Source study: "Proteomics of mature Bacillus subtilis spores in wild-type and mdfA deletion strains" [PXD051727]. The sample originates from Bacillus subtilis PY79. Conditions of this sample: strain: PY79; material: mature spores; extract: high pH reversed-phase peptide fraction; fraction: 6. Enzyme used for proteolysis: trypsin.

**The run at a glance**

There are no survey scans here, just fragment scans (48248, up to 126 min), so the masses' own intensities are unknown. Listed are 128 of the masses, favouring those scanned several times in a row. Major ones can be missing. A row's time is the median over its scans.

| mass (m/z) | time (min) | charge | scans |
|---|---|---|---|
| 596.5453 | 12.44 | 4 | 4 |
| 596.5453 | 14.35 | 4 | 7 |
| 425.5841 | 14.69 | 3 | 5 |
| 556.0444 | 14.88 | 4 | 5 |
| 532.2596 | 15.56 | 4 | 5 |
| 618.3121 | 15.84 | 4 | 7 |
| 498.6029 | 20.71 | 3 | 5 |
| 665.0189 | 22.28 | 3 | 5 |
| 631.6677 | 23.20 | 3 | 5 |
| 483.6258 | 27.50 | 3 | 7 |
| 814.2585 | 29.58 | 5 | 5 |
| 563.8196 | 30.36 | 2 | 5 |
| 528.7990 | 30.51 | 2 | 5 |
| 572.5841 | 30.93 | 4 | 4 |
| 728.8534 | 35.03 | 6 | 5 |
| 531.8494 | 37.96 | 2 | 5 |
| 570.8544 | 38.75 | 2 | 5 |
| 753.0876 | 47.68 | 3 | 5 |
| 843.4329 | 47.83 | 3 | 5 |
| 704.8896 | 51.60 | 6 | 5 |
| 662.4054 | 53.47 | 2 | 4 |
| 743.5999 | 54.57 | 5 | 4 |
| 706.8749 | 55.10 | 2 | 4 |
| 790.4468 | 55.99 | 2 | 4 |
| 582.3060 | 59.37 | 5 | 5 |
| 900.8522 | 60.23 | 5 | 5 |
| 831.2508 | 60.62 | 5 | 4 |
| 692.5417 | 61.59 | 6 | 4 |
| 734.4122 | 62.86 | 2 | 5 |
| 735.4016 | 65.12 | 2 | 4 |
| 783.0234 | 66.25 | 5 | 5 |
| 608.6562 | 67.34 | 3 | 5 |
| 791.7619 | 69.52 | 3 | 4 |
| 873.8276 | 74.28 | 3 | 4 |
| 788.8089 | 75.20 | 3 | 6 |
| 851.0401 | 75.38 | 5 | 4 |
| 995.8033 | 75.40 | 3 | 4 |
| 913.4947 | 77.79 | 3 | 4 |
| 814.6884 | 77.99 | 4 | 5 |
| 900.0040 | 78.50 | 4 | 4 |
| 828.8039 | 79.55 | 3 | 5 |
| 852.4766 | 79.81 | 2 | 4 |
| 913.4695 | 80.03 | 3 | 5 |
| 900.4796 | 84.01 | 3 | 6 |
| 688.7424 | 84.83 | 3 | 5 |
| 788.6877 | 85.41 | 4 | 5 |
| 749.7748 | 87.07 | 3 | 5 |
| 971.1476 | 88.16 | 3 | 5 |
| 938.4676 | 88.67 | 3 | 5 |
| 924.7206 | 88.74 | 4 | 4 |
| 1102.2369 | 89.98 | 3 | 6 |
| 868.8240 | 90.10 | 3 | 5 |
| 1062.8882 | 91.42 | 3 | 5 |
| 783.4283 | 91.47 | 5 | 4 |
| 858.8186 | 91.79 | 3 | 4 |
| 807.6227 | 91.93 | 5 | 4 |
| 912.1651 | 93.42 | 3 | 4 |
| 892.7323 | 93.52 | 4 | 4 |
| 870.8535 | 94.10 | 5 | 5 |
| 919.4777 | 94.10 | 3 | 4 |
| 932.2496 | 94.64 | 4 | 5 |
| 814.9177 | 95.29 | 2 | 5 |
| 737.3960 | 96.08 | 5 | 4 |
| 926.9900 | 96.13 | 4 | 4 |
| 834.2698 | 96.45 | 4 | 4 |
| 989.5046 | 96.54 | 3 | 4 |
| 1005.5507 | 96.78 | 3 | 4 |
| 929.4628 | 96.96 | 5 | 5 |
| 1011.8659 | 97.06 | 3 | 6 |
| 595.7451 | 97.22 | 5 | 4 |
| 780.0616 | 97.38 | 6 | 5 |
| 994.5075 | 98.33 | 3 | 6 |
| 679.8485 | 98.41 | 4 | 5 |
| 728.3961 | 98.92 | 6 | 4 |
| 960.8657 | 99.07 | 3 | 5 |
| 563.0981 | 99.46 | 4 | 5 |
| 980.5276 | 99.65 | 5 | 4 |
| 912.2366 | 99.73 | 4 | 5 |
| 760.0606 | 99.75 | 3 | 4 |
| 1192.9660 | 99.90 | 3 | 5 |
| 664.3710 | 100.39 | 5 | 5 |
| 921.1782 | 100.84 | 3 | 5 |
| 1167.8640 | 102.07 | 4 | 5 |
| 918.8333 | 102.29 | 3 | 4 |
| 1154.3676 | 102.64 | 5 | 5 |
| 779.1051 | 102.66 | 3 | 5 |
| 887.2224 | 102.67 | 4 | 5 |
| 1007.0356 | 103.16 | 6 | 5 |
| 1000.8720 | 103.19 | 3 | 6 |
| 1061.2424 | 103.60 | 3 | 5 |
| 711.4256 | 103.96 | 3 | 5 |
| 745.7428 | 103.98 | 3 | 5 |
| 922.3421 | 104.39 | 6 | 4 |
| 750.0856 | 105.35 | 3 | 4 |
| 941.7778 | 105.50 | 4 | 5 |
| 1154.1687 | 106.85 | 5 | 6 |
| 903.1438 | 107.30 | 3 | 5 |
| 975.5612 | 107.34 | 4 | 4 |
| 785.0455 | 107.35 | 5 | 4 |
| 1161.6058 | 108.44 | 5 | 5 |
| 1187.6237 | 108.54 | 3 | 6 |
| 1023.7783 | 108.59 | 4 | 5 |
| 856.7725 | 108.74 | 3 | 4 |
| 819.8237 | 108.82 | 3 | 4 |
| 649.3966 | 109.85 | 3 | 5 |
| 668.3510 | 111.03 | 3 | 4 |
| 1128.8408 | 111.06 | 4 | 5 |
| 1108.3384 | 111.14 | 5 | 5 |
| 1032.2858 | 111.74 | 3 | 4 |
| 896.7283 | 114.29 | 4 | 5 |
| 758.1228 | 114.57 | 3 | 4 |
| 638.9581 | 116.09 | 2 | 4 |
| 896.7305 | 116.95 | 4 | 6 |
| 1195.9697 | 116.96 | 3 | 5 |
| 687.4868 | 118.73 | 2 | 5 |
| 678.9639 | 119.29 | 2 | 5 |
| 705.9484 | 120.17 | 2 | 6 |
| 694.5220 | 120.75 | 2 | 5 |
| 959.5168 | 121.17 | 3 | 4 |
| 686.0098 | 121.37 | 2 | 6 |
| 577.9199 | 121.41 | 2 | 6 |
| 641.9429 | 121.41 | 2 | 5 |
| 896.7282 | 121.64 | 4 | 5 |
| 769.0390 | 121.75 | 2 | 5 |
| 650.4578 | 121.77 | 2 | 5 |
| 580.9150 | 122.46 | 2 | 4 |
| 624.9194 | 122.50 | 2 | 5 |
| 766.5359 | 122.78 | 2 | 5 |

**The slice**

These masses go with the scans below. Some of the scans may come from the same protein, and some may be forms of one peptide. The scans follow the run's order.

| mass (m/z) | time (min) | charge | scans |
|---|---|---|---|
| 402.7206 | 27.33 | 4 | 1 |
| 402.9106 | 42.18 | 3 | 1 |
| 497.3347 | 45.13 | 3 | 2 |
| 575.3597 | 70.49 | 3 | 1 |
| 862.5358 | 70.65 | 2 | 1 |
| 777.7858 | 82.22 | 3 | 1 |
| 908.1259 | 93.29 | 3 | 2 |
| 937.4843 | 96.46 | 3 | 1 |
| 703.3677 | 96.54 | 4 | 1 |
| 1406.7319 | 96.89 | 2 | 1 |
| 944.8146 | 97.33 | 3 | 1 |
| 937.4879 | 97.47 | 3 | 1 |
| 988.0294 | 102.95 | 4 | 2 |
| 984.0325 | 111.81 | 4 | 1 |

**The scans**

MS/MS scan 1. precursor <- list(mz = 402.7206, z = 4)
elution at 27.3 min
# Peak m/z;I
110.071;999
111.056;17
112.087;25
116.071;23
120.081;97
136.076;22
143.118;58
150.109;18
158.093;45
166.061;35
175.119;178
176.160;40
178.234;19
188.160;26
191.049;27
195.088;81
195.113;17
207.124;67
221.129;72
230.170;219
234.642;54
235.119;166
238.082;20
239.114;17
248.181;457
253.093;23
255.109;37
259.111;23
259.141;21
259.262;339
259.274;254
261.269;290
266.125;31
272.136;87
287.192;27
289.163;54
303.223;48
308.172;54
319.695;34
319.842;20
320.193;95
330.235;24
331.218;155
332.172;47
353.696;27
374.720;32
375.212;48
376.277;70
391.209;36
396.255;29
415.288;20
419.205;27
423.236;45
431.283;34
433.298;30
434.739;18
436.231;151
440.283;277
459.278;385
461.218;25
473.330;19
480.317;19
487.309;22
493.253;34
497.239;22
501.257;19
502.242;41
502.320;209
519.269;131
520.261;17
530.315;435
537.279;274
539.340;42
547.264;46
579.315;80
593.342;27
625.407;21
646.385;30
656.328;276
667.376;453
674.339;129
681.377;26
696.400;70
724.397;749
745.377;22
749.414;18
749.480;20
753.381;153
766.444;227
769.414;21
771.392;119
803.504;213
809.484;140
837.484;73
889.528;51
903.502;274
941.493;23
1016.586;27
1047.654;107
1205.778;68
Labelled peaks: {"y1": 175.119, "y2": 289.163, "y3": 436.231, "y4": 537.279, "y5": 674.339, "y6": 771.392, "y8": 941.493, "b1": 331.218, "b3": 459.278, "b4": 530.315, "b5": 667.376, "b6": 724.397, "b7": 837.484, "y1-NH3": 158.093, "y2-NH3": 272.136, "y3-NH3": 419.205, "y4-H2O": 519.269, "y5-H2O": 656.328, "y6-H2O": 753.381, "b6-H2O 2+": 353.696, "a1": 303.223, "a3": 431.283, "a4": 502.320, "a6": 696.400, "a7": 809.484, "int HG": 195.088, "int PH-CO": 207.124, "int PH": 235.119, "int HT": 239.114, "int GAH": 266.125, "int HGI": 308.172, "immonium H": 110.071, "immonium R-NH3": 112.087, "immonium F": 120.081, "tag ion": 230.170}
Proposed peptide: (+229.16)-TAGAHGIPHTFNR [confident]
Source protein: Glutamate-1-semialdehyde 2,1-aminomutase (hemL, P30949)

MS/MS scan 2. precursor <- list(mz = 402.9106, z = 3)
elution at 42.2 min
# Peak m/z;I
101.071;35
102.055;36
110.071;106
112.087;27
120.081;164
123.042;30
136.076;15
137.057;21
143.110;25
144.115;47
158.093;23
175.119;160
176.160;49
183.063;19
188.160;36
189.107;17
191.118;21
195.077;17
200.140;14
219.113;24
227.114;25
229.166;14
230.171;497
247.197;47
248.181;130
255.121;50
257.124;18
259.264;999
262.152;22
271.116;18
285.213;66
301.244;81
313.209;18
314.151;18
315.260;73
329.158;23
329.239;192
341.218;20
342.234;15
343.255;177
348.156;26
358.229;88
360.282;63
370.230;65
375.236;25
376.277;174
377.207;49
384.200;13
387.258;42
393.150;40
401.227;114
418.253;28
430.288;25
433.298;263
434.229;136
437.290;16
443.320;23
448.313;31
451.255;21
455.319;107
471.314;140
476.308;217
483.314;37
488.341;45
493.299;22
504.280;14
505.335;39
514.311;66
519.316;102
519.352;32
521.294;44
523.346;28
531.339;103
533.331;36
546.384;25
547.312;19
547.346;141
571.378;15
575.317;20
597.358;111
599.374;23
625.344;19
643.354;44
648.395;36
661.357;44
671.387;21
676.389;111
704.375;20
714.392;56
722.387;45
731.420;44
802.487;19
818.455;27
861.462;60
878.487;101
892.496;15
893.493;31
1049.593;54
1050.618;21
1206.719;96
Labelled peaks: {"y1": 175.119, "y3": 418.253, "y4": 531.339, "y6": 731.420, "y7": 878.487, "b1": 329.239, "b2": 476.308, "b3": 547.346, "b4": 676.389, "y1-NH3": 158.093, "y2-H2O": 313.209, "y3-NH3": 401.227, "y4-NH3": 514.311, "y5-NH3": 643.354, "y6-NH3": 714.392, "y7-NH3": 861.462, "a1": 301.244, "a2": 448.313, "a3": 519.352, "a4": 648.395, "p": 1206.719, "int FAE": 348.156, "immonium E": 102.055, "immonium R-NH3": 112.087, "immonium F": 120.081, "tag ion": 230.171}
Proposed peptide: (+229.16)-VFAEISRR [confident]
Source protein: Glutamate-1-semialdehyde 2,1-aminomutase (hemL, P30949)

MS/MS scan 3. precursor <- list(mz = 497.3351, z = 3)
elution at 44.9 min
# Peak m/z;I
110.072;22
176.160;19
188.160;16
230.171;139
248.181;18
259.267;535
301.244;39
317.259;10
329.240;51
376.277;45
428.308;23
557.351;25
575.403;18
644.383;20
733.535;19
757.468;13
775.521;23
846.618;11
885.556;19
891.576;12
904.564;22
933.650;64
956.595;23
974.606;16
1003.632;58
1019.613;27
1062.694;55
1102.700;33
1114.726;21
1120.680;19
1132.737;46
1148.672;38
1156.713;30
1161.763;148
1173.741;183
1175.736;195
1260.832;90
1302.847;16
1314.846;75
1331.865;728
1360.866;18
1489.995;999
Labelled peaks: {"y1": 376.277, "y2": 733.535, "y3": 846.618, "y4": 933.650, "y5": 1062.694, "y6": 1161.763, "b1": 329.240, "b2": 428.308, "b3": 557.351, "b4": 644.383, "b5": 757.468, "b6": 1114.726, "a1": 301.244, "p": 1489.995, "tag ion": 230.171}
Proposed peptide: (+229.16)-VVESLK(+229.16)K(+229.16) [fairly confident]
Source protein: Glutamate-1-semialdehyde 2,1-aminomutase (hemL, P30949)

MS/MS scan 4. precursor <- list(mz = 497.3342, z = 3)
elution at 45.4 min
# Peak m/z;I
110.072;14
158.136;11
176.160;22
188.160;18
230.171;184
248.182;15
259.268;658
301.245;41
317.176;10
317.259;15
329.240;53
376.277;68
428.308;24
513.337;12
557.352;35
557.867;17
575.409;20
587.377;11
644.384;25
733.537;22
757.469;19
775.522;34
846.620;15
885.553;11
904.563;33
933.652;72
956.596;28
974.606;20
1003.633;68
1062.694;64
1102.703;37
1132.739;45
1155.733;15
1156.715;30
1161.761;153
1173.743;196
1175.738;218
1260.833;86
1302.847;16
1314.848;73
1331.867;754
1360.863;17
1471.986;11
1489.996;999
The same precursor as scan 3. Shared peaks include that scan's b4, b5, y1, y2, y3, y4, y5 and y6.
Labelled peaks: {"y1": 376.277, "y2": 733.537, "y3": 846.620, "y4": 933.652, "y5": 1062.694, "y6": 1161.761, "b1": 329.240, "b2": 428.308, "b3": 557.352, "b4": 644.384, "b5": 757.469, "b6 2+": 557.867, "a1": 301.245, "p": 1489.996, "tag ion": 230.171}
Proposed peptide: (+229.16)-VVESLK(+229.16)K(+229.16) [fairly confident]
Source protein: Glutamate-1-semialdehyde 2,1-aminomutase (hemL, P30949)

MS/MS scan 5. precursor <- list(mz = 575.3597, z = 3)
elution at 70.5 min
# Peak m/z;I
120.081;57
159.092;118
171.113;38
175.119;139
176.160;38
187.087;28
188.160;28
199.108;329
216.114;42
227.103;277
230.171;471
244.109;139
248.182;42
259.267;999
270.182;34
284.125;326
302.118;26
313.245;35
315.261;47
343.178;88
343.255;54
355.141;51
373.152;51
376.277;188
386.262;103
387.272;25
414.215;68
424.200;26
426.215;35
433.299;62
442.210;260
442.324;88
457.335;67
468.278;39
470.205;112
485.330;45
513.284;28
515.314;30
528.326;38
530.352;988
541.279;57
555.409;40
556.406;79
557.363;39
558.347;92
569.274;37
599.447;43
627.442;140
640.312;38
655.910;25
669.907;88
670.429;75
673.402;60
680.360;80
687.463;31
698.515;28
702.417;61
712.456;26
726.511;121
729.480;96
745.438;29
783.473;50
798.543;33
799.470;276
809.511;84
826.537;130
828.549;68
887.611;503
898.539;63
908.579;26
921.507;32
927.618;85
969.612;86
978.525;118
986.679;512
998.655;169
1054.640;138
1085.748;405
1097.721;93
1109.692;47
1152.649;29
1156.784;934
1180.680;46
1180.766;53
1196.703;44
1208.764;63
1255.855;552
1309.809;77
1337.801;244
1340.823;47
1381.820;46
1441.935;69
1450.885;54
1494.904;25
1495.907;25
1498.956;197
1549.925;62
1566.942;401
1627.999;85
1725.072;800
Labelled peaks: {"y1": 175.119, "y3": 387.272, "y6": 702.417, "y7": 799.470, "y8": 898.539, "y9": 1054.640, "y12": 1381.820, "b1": 343.255, "b2": 442.324, "b3": 555.409, "b5": 826.537, "b8": 1109.692, "b9": 1208.764, "b10": 1337.801, "b11": 1450.885, "y10-NH3": 1152.649, "b5-NH3": 809.511, "b6-NH3": 908.579, "a1": 315.261, "a5": 798.543, "a9": 1180.766, "a10": 1309.809, "tag ion": 230.171}
Proposed peptide: (+229.16)-LVIDRVPSVEIVR [fairly confident]
Source protein: Glutamate-1-semialdehyde 2,1-aminomutase (hemL, P30949)
Looks chimeric with: (+229.16)-THPDLQGVPGM(+15.99)FVNTVALR (4+, m/z 575.06): b2 468.278, y6 673.402, b4 680.360, b6 921.507, b7 978.525

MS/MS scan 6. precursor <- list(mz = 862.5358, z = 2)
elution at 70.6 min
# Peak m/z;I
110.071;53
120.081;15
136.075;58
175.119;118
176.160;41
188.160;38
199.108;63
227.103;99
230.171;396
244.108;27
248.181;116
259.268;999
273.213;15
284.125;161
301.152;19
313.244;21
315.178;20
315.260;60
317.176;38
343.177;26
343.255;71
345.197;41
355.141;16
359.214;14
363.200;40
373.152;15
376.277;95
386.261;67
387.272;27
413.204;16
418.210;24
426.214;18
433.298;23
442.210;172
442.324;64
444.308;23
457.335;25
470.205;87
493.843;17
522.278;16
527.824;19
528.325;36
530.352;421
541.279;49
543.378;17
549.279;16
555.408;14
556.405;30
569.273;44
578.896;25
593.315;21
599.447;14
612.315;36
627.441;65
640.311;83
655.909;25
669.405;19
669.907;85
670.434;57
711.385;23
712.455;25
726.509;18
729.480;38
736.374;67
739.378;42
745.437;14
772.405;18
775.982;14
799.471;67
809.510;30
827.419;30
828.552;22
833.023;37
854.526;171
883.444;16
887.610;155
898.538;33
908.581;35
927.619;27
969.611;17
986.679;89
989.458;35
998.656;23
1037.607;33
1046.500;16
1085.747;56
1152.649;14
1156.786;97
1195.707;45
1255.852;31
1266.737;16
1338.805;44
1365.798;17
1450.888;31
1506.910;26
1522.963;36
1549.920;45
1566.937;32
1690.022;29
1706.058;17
Same neutral mass as scan 5, at another charge and at about the same time. Shared peaks include scan 5's b1, b2, b3, b11, y1, y3, y7 and y8.
Labelled peaks: {"y1": 175.119, "y3": 387.272, "y7": 799.471, "y8": 898.538, "y9 2+": 527.824, "b1": 343.255, "b2": 442.324, "b3": 555.408, "b4": 670.434, "b10 2+": 669.405, "b11": 1450.888, "y9-NH3": 1037.607, "y10-NH3": 1152.649, "b5-NH3": 809.510, "b6-NH3": 908.581, "a1": 315.260, "tag ion": 230.171}
Proposed peptide: (+229.16)-LVIDRVPSVEIVR [fairly confident]
Source protein: Glutamate-1-semialdehyde 2,1-aminomutase (hemL, P30949)

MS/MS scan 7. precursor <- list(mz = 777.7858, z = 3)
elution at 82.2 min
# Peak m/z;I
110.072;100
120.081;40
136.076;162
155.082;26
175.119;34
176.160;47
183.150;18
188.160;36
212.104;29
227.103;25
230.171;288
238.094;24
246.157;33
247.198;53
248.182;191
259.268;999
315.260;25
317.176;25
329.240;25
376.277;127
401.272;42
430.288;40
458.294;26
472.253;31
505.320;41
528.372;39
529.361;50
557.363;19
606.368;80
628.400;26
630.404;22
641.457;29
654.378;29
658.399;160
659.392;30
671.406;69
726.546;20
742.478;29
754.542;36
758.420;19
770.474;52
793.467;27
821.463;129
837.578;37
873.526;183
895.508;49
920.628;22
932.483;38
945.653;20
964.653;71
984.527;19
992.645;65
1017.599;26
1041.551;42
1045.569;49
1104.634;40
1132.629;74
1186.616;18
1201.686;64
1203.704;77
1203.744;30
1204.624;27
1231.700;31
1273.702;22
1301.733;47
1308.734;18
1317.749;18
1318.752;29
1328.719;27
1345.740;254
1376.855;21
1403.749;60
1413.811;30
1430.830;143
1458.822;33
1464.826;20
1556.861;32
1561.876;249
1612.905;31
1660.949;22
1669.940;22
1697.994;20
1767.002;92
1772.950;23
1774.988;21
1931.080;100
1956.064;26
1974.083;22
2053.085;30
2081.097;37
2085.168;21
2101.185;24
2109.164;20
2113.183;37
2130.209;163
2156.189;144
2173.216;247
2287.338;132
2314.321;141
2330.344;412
Labelled peaks: none
Proposed peptide: unassigned

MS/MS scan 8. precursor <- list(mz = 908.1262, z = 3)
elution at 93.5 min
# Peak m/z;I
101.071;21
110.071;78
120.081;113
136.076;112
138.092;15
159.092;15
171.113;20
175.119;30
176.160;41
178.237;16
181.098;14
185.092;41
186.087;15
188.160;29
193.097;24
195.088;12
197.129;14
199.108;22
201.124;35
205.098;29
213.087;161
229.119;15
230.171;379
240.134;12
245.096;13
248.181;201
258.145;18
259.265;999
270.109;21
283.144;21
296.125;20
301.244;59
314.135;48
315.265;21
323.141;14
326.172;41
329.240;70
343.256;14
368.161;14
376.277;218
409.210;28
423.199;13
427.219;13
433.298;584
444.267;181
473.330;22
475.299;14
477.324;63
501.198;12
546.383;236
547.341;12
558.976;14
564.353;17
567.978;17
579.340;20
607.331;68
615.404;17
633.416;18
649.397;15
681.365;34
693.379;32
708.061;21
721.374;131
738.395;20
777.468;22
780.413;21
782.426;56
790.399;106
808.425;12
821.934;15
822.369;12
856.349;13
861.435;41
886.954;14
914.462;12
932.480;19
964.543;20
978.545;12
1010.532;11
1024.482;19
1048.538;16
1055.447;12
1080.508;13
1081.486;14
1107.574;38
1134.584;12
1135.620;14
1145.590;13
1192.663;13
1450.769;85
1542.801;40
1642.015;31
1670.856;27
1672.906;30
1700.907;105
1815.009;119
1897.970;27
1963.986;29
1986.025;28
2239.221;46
Labelled peaks: {"y1": 376.277, "y2": 433.298, "y3": 546.383, "y4": 649.397, "y7": 978.545, "y13 2+": 821.934, "b1": 329.240, "b2": 444.267, "b3": 607.331, "b4": 721.374, "b8": 1080.508, "a1": 301.244, "a3": 579.340, "a4": 693.379, "int GVT-H2O": 240.134, "int GVT": 258.145, "int TPD-H2O": 296.125, "int TPD": 314.135, "int PDL": 326.172, "int GYF": 368.161, "int TPDL": 427.219, "immonium Q": 101.071, "immonium F": 120.081, "immonium Y": 136.076, "tag ion": 230.171}
Proposed peptide: (+229.16)-VDYNCAQGYFGVTPDLTCLGK(+229.16) [confident]
Source protein: Glutamate-1-semialdehyde 2,1-aminomutase (hemL, P30949)

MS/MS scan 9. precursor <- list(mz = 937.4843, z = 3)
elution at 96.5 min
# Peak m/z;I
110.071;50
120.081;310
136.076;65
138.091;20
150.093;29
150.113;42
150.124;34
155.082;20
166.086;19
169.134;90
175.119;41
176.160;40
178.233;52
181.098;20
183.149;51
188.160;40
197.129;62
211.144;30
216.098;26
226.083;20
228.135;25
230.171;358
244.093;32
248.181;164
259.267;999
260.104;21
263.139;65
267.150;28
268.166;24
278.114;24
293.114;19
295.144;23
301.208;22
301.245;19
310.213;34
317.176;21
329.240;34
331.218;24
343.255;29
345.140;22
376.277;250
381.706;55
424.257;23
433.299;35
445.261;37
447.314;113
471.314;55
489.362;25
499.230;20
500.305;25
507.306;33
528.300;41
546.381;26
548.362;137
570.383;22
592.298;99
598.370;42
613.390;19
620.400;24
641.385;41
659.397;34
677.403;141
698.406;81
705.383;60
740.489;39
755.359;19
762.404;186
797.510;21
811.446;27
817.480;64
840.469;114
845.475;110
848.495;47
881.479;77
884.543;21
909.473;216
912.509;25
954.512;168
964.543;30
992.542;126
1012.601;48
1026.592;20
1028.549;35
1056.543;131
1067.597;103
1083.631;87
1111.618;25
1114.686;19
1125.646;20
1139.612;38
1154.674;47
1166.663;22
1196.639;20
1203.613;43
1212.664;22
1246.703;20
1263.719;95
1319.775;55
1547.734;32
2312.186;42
Labelled peaks: {"y1": 376.277, "y2": 447.314, "y3": 548.362, "y4": 677.403, "y5": 840.469, "y6": 954.512, "y7": 1067.597, "y8": 1166.663, "y9": 1263.719, "b1": 301.208, "b3": 445.261, "b4": 592.298, "b5": 705.383, "b6": 762.404, "b7": 909.473, "b8": 1056.543, "b9": 1203.613, "b12": 1547.734, "y4-H2O": 659.397, "y9-NH3": 1246.703, "b4-CH4SO": 528.300, "b5-CH4SO": 641.385, "b6-CH4SO": 698.406, "b7-CH4SO": 845.475, "b8-CH4SO": 992.542, "b9-CH4SO": 1139.612, "a7": 881.479, "a8": 1028.549, "int PVI": 310.213, "int TNE": 345.140, "int PVIN": 424.257, "immonium F": 120.081, "immonium Y": 136.076, "tag ion": 230.171}
Proposed peptide: (+229.16)-AGSM(+15.99)IGFFFTNEPVINYETAK(+229.16) [confident]
Source protein: Glutamate-1-semialdehyde 2,1-aminomutase (hemL, P30949)

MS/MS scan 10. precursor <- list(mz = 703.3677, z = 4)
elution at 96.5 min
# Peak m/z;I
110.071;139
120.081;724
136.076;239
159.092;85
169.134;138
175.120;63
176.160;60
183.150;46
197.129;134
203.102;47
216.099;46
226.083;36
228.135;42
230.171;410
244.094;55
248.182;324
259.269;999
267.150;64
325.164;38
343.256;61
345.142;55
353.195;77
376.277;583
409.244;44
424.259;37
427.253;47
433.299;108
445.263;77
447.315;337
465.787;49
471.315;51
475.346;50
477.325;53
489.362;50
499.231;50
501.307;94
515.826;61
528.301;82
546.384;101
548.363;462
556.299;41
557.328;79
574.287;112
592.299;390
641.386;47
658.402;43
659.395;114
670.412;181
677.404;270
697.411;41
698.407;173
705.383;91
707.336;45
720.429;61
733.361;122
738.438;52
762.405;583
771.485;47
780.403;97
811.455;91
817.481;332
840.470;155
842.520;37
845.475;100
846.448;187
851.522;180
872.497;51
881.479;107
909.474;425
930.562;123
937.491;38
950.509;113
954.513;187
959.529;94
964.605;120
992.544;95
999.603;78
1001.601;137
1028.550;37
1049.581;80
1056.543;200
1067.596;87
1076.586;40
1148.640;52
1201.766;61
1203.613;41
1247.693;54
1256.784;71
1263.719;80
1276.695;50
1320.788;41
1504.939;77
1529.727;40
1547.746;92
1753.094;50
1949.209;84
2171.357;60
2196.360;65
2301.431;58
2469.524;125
Same neutral mass as scan 9, at another charge and at about the same time. Shared peaks include scan 9's y1, y2, y3, y4, y5, y6, y7 and y9.
Labelled peaks: {"y1": 376.277, "y2": 447.315, "y3": 548.363, "y4": 677.404, "y5": 840.470, "y6": 954.513, "y7": 1067.596, "y9": 1263.719, "b3": 445.263, "b4": 592.299, "b5": 705.383, "b6": 762.405, "b7": 909.474, "b8": 1056.543, "b9": 1203.613, "b12": 1547.746, "y4-H2O": 659.395, "y6-NH3": 937.491, "y7-H2O": 1049.581, "b3-H2O": 427.253, "b4-CH4SO": 528.301, "b4-H2O": 574.287, "b5-CH4SO": 641.386, "b6-CH4SO": 698.407, "b7-CH4SO": 845.475, "b8-CH4SO": 992.544, "b12-H2O": 1529.727, "a7": 881.479, "a8": 1028.550, "int PV-CO": 169.134, "int PV": 197.129, "int TN": 216.099, "int NE-H2O": 226.083, "int IN": 228.135, "int NE": 244.094, "int TNE": 345.142, "int PVIN": 424.259, "immonium F": 120.081, "immonium Y": 136.076, "tag ion": 230.171}
Proposed peptide: (+229.16)-AGSM(+15.99)IGFFFTNEPVINYETAK(+229.16) [confident]
Source protein: Glutamate-1-semialdehyde 2,1-aminomutase (hemL, P30949)

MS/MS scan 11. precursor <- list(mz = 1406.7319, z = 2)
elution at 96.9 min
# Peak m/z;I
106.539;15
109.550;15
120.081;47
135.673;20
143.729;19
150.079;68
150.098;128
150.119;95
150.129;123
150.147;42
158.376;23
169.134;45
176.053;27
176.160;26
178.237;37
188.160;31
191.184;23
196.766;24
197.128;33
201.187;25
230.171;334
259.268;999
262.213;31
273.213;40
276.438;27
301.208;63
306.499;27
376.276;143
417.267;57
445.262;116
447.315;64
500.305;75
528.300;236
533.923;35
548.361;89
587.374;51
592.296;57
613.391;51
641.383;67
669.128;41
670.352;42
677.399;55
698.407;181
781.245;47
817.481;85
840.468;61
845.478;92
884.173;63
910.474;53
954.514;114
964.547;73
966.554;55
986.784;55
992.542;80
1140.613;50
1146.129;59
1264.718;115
Labelled peaks: {"y1": 376.276, "y2": 447.315, "y3": 548.361, "y4": 677.399, "y5": 840.468, "y6": 954.514, "b1": 301.208, "b3": 445.262, "b4": 592.296, "b4-CH4SO": 528.300, "b5-CH4SO": 641.383, "b6-CH4SO": 698.407, "b7-CH4SO": 845.478, "b8-CH4SO": 992.542, "a1": 273.213, "a3": 417.267, "immonium F": 120.081, "tag ion": 230.171}
Proposed peptide: (+229.16)-AGSM(+15.99)IGFFFTNEPVINYETAK(+229.16) isolated at M+2 [fairly confident]
Source protein: Glutamate-1-semialdehyde 2,1-aminomutase (hemL, P30949)

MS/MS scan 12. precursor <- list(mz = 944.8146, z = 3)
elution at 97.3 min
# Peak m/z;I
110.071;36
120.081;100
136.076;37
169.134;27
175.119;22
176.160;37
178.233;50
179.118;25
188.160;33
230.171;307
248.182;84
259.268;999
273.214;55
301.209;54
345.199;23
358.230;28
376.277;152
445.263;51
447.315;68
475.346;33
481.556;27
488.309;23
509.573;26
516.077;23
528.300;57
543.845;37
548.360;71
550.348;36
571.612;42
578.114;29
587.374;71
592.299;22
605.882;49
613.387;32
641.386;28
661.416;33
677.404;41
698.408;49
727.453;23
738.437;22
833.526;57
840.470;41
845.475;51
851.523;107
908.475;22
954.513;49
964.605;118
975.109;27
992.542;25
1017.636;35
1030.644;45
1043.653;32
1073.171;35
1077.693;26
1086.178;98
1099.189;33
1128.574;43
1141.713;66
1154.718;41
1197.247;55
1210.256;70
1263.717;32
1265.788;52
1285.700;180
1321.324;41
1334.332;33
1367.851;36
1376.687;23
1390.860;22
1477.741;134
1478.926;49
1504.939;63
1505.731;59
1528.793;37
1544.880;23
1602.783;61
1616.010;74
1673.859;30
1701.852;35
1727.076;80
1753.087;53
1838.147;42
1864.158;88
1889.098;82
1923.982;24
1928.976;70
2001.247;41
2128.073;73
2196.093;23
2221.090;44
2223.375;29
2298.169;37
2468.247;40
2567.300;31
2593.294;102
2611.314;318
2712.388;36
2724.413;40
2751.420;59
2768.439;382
Labelled peaks: {"y1": 376.277, "y2": 447.315, "y3": 548.360, "y4": 677.404, "y5": 840.470, "y6": 954.513, "y9": 1263.717, "y11": 1528.793, "y14": 1923.982, "y16": 2128.073, "b1": 301.209, "b2": 358.230, "b3": 445.263, "b4": 592.299, "y20-CH4SO": 2468.247, "b4-CH4SO": 528.300, "b5-CH4SO": 641.386, "b6-CH4SO": 698.408, "b7-CH4SO": 845.475, "b8-CH4SO": 992.542, "b12-CH4SO": 1505.731, "b13-CH4SO": 1602.783, "b14-CH4SO": 1701.852, "b16-CH4SO": 1928.976, "b18-CH4SO": 2221.090, "a1": 273.214, "immonium F": 120.081, "immonium Y": 136.076, "tag ion": 230.171}
Proposed peptide: (+229.16)-AGSM(+15.99)IGFFFTNEPVINYETAK(+229.16) and a sodium ion in place of a proton (+21.982 Da), position not fixed by the fragments [tentative]
Source protein: Glutamate-1-semialdehyde 2,1-aminomutase (hemL, P30949), if the peptide is right

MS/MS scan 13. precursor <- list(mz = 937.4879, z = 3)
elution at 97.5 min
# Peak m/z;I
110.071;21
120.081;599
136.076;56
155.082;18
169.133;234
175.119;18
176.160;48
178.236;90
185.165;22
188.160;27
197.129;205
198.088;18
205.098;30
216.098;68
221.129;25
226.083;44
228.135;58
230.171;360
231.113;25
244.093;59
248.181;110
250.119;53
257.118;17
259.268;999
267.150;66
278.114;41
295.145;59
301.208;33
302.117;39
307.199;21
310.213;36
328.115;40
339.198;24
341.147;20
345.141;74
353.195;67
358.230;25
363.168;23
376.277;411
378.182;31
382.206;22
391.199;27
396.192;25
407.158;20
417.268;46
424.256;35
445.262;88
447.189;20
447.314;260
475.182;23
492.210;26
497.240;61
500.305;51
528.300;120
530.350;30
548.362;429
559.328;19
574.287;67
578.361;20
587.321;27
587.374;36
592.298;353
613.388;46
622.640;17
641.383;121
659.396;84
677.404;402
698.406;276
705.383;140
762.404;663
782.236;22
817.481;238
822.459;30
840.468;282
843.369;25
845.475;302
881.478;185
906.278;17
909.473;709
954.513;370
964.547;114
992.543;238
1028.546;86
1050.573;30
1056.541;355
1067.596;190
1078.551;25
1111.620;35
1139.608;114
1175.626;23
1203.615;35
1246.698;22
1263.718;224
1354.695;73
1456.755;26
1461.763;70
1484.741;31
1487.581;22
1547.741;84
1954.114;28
Same neutral mass as scan 10, in a different charge state. Shared peaks include that scan's y1, y2, y3, y4, y5, y6, y7 and y9.
Labelled peaks: {"y1": 376.277, "y2": 447.314, "y3": 548.362, "y4": 677.404, "y5": 840.468, "y6": 954.513, "y7": 1067.596, "y9": 1263.718, "b1": 301.208, "b2": 358.230, "b3": 445.262, "b4": 592.298, "b5": 705.383, "b6": 762.404, "b7": 909.473, "b8": 1056.541, "b9": 1203.615, "b12": 1547.741, "y3-H2O": 530.350, "y4-H2O": 659.396, "y5-H2O": 822.459, "y7-NH3": 1050.573, "y9-NH3": 1246.698, "b4-CH4SO": 528.300, "b4-H2O": 574.287, "b5-CH4SO": 641.383, "b6-CH4SO": 698.406, "b7-CH4SO": 845.475, "b8-CH4SO": 992.543, "b9-CH4SO": 1139.608, "b11-CH4SO": 1354.695, "a3": 417.268, "a7": 881.478, "a8": 1028.546, "int PV-CO": 169.133, "int PV": 197.129, "int TN-H2O": 198.088, "int GF": 205.098, "int TN": 216.098, "int NE-H2O": 226.083, "int IN": 228.135, "int NE": 244.093, "int NY-CO": 250.119, "int FF-CO": 267.150, "int NY": 278.114, "int FF": 295.145, "int PVI": 310.213, "int NEP": 341.147, "int TNE": 345.141, "int FTN": 363.168, "int FFT-H2O": 378.182, "int INY": 391.199, "int FFT": 396.192, "int NYE": 407.158, "int PVIN": 424.256, "int FTNE": 492.210, "int PVINY": 587.321, "immonium F": 120.081, "immonium Y": 136.076, "tag ion": 230.171}
Proposed peptide: (+229.16)-AGSM(+15.99)IGFFFTNEPVINYETAK(+229.16) [confident]
Source protein: Glutamate-1-semialdehyde 2,1-aminomutase (hemL, P30949)

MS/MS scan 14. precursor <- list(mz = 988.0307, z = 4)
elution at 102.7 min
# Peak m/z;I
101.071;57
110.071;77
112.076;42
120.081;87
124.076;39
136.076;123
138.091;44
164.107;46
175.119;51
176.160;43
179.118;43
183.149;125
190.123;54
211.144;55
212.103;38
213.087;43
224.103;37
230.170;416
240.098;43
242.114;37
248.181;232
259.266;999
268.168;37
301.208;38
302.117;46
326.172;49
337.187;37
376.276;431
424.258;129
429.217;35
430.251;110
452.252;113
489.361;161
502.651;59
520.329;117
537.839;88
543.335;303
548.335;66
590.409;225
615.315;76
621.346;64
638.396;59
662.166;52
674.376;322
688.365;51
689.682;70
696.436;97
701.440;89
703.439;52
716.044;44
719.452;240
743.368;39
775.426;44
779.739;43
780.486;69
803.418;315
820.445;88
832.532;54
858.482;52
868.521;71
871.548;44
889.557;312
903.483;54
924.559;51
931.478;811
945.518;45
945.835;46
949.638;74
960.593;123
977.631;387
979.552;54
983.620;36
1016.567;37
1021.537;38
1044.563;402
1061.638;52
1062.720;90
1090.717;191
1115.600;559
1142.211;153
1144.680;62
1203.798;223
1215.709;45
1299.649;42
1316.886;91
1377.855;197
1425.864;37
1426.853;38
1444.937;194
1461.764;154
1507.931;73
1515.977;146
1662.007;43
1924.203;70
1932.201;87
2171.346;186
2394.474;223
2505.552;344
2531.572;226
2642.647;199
Labelled peaks: {"y1": 376.276, "y2": 489.361, "y3": 590.409, "y4": 719.452, "y5": 832.532, "y6": 889.557, "y7": 960.593, "y8": 1061.638, "b1": 301.208, "b2": 430.251, "b3": 543.335, "b4": 674.376, "b5": 803.418, "b6": 931.478, "b7": 1044.563, "b8": 1115.600, "y4-H2O": 701.440, "y6-H2O": 871.548, "y9-CH4SO": 1144.680, "y10-CH4SO": 1215.709, "a5": 775.426, "a6": 903.483, "a7": 1016.567, "int PSG-H2O": 224.103, "int PSG": 242.114, "int GPI": 268.168, "int PLAM(+15.99)": 429.217, "int PSGPI": 452.252, "int PSGPIY": 615.315, "immonium Q": 101.071, "immonium Y": 136.076, "tag ion": 230.170}
Proposed peptide: (+229.16)-AEIMEQIAPSGPIYQAGTLSGNPLAM(+15.99)TAGLETLK(+229.16) isolated at M+2 [fairly confident]
Source protein: Glutamate-1-semialdehyde 2,1-aminomutase (hemL, P30949)

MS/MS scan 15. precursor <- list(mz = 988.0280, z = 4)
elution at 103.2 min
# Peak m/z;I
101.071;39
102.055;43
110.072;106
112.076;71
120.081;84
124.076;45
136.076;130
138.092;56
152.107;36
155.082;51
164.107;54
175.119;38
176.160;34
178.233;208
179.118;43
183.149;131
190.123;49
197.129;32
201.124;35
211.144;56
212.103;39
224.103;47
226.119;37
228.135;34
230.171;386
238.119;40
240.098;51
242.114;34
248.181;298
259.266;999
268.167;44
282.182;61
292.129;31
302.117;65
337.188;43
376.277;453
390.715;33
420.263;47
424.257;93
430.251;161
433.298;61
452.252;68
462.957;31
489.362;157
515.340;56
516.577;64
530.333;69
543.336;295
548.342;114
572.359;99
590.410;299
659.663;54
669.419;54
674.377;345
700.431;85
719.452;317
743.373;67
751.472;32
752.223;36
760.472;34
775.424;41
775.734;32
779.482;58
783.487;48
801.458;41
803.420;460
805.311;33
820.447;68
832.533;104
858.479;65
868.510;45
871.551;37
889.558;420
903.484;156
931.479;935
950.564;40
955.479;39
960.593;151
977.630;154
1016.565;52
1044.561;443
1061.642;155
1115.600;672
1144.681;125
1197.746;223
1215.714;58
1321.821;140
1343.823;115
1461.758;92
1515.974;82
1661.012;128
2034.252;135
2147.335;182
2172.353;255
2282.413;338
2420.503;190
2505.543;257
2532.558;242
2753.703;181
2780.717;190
Labelled peaks: {"y1": 376.277, "y2": 489.362, "y3": 590.410, "y4": 719.452, "y5": 832.533, "y6": 889.558, "y7": 960.593, "y8": 1061.642, "b2": 430.251, "b3": 543.336, "b4": 674.377, "b5": 803.420, "b6": 931.479, "b7": 1044.561, "b8": 1115.600, "y6-H2O": 871.551, "y9-CH4SO": 1144.681, "y10-CH4SO": 1215.714, "a3": 515.340, "a5": 775.424, "a6": 903.484, "a7": 1016.565, "int GP": 155.082, "int PI-CO": 183.149, "int LS": 201.124, "int PI": 211.144, "int NP": 212.103, "int PSG-H2O": 224.103, "int PSG": 242.114, "int GPI": 268.167, "int IAP": 282.182, "int YQ": 292.129, "int PSGPI": 452.252, "immonium Q": 101.071, "immonium E": 102.055, "immonium Y": 136.076, "tag ion": 230.171}
Proposed peptide: (+229.16)-AEIMEQIAPSGPIYQAGTLSGNPLAM(+15.99)TAGLETLK(+229.16) isolated at M+2 [leaning]; alternatively (+229.16)-AEIMEQIAPSGPIYQAGTLSGN(+0.98)PLAM(+15.99)TAGLETLK(+229.16) isolated at M+1 [doubtful]; alternatively (+229.16)-AEIMEQIAPSGPIYQ(+0.98)AGTLSGNPLAM(+15.99)TAGLETLK(+229.16) isolated at M+1 [doubtful]
A deamidated peptide is hard to tell from a heavier isotope of the unmodified one.
Source protein: Glutamate-1-semialdehyde 2,1-aminomutase (hemL, P30949)

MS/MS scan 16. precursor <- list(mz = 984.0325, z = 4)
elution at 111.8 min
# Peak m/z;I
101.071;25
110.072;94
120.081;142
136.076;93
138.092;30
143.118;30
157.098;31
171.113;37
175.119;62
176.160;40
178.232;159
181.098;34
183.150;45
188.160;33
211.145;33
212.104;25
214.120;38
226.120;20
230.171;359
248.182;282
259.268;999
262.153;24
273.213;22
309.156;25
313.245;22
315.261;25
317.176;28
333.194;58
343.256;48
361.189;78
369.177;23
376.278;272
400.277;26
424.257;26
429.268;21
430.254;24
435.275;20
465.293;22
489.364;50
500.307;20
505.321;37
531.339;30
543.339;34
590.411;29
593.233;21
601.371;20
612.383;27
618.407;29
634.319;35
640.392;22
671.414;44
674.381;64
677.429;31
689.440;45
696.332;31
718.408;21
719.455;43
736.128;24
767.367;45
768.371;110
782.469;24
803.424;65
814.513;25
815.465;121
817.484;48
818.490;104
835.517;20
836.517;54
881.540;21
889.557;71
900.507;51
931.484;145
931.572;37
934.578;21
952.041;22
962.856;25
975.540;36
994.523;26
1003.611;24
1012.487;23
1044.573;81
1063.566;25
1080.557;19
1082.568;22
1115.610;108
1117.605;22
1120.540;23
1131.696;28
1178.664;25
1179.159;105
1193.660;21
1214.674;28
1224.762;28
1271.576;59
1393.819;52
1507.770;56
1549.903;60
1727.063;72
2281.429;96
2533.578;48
Labelled peaks: {"y1": 376.278, "y2": 489.364, "y3": 590.411, "y4": 719.455, "y6": 889.557, "b2": 430.254, "b3": 543.339, "b4": 674.381, "b5": 803.424, "b6": 931.484, "b7": 1044.573, "b8": 1115.610, "a1": 273.213, "immonium Q": 101.071, "immonium Y": 136.076, "tag ion": 230.171}
Proposed peptide: (+229.16)-AEIMEQIAPSGPIYQAGTLSGNPLAMTAGLETLK(+229.16) isolated at M+2 [fairly confident]
Source protein: Glutamate-1-semialdehyde 2,1-aminomutase (hemL, P30949)

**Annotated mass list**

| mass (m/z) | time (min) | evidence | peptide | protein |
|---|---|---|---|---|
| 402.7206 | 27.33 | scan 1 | (+229.16)-TAGAHGIPHTFNR | hemL |
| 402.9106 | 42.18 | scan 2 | (+229.16)-VFAEISRR | hemL |
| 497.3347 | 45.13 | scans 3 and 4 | (+229.16)-VVESLK(+229.16)K(+229.16) | hemL |
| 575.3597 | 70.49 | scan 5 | (+229.16)-LVIDRVPSVEIVR | hemL |
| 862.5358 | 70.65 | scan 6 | (+229.16)-LVIDRVPSVEIVR | hemL |
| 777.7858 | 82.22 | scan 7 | no label | - |
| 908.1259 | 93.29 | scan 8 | (+229.16)-VDYNCAQGYFGVTPDLTCLGK(+229.16) | hemL |
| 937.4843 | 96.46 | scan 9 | (+229.16)-AGSM(+15.99)IGFFFTNEPVINYETAK(+229.16) | hemL |
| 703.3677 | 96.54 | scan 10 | (+229.16)-AGSM(+15.99)IGFFFTNEPVINYETAK(+229.16) | hemL |
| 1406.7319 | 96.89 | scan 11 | (+229.16)-AGSM(+15.99)IGFFFTNEPVINYETAK(+229.16) isolated at M+2 | hemL |
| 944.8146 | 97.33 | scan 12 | (+229.16)-AGSM(+15.99)IGFFFTNEPVINYETAK(+229.16) and a sodium ion in place of a proton (+21.982 Da), position not fixed by the fragments (only a guess) | hemL, if the peptide is right |
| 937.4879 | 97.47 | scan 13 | (+229.16)-AGSM(+15.99)IGFFFTNEPVINYETAK(+229.16) | hemL |
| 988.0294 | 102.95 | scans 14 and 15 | (+229.16)-AEIMEQIAPSGPIYQAGTLSGNPLAM(+15.99)TAGLETLK(+229.16) isolated at M+2 | hemL |
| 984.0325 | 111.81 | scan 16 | (+229.16)-AEIMEQIAPSGPIYQAGTLSGNPLAMTAGLETLK(+229.16) isolated at M+2 | hemL |

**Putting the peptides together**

- Scans 1, 2, 3, 4, 5, 6, 8, 9, 10, 11, 13, 14, 15 and 16: 7 peptides of Glutamate-1-semialdehyde 2,1-aminomutase (hemL, P30949). These scans cover residues 74-80, 101-113, 248-268, 283-316, 340-373 and 423-430 of its 430 residues. Scan 12 may belong here too.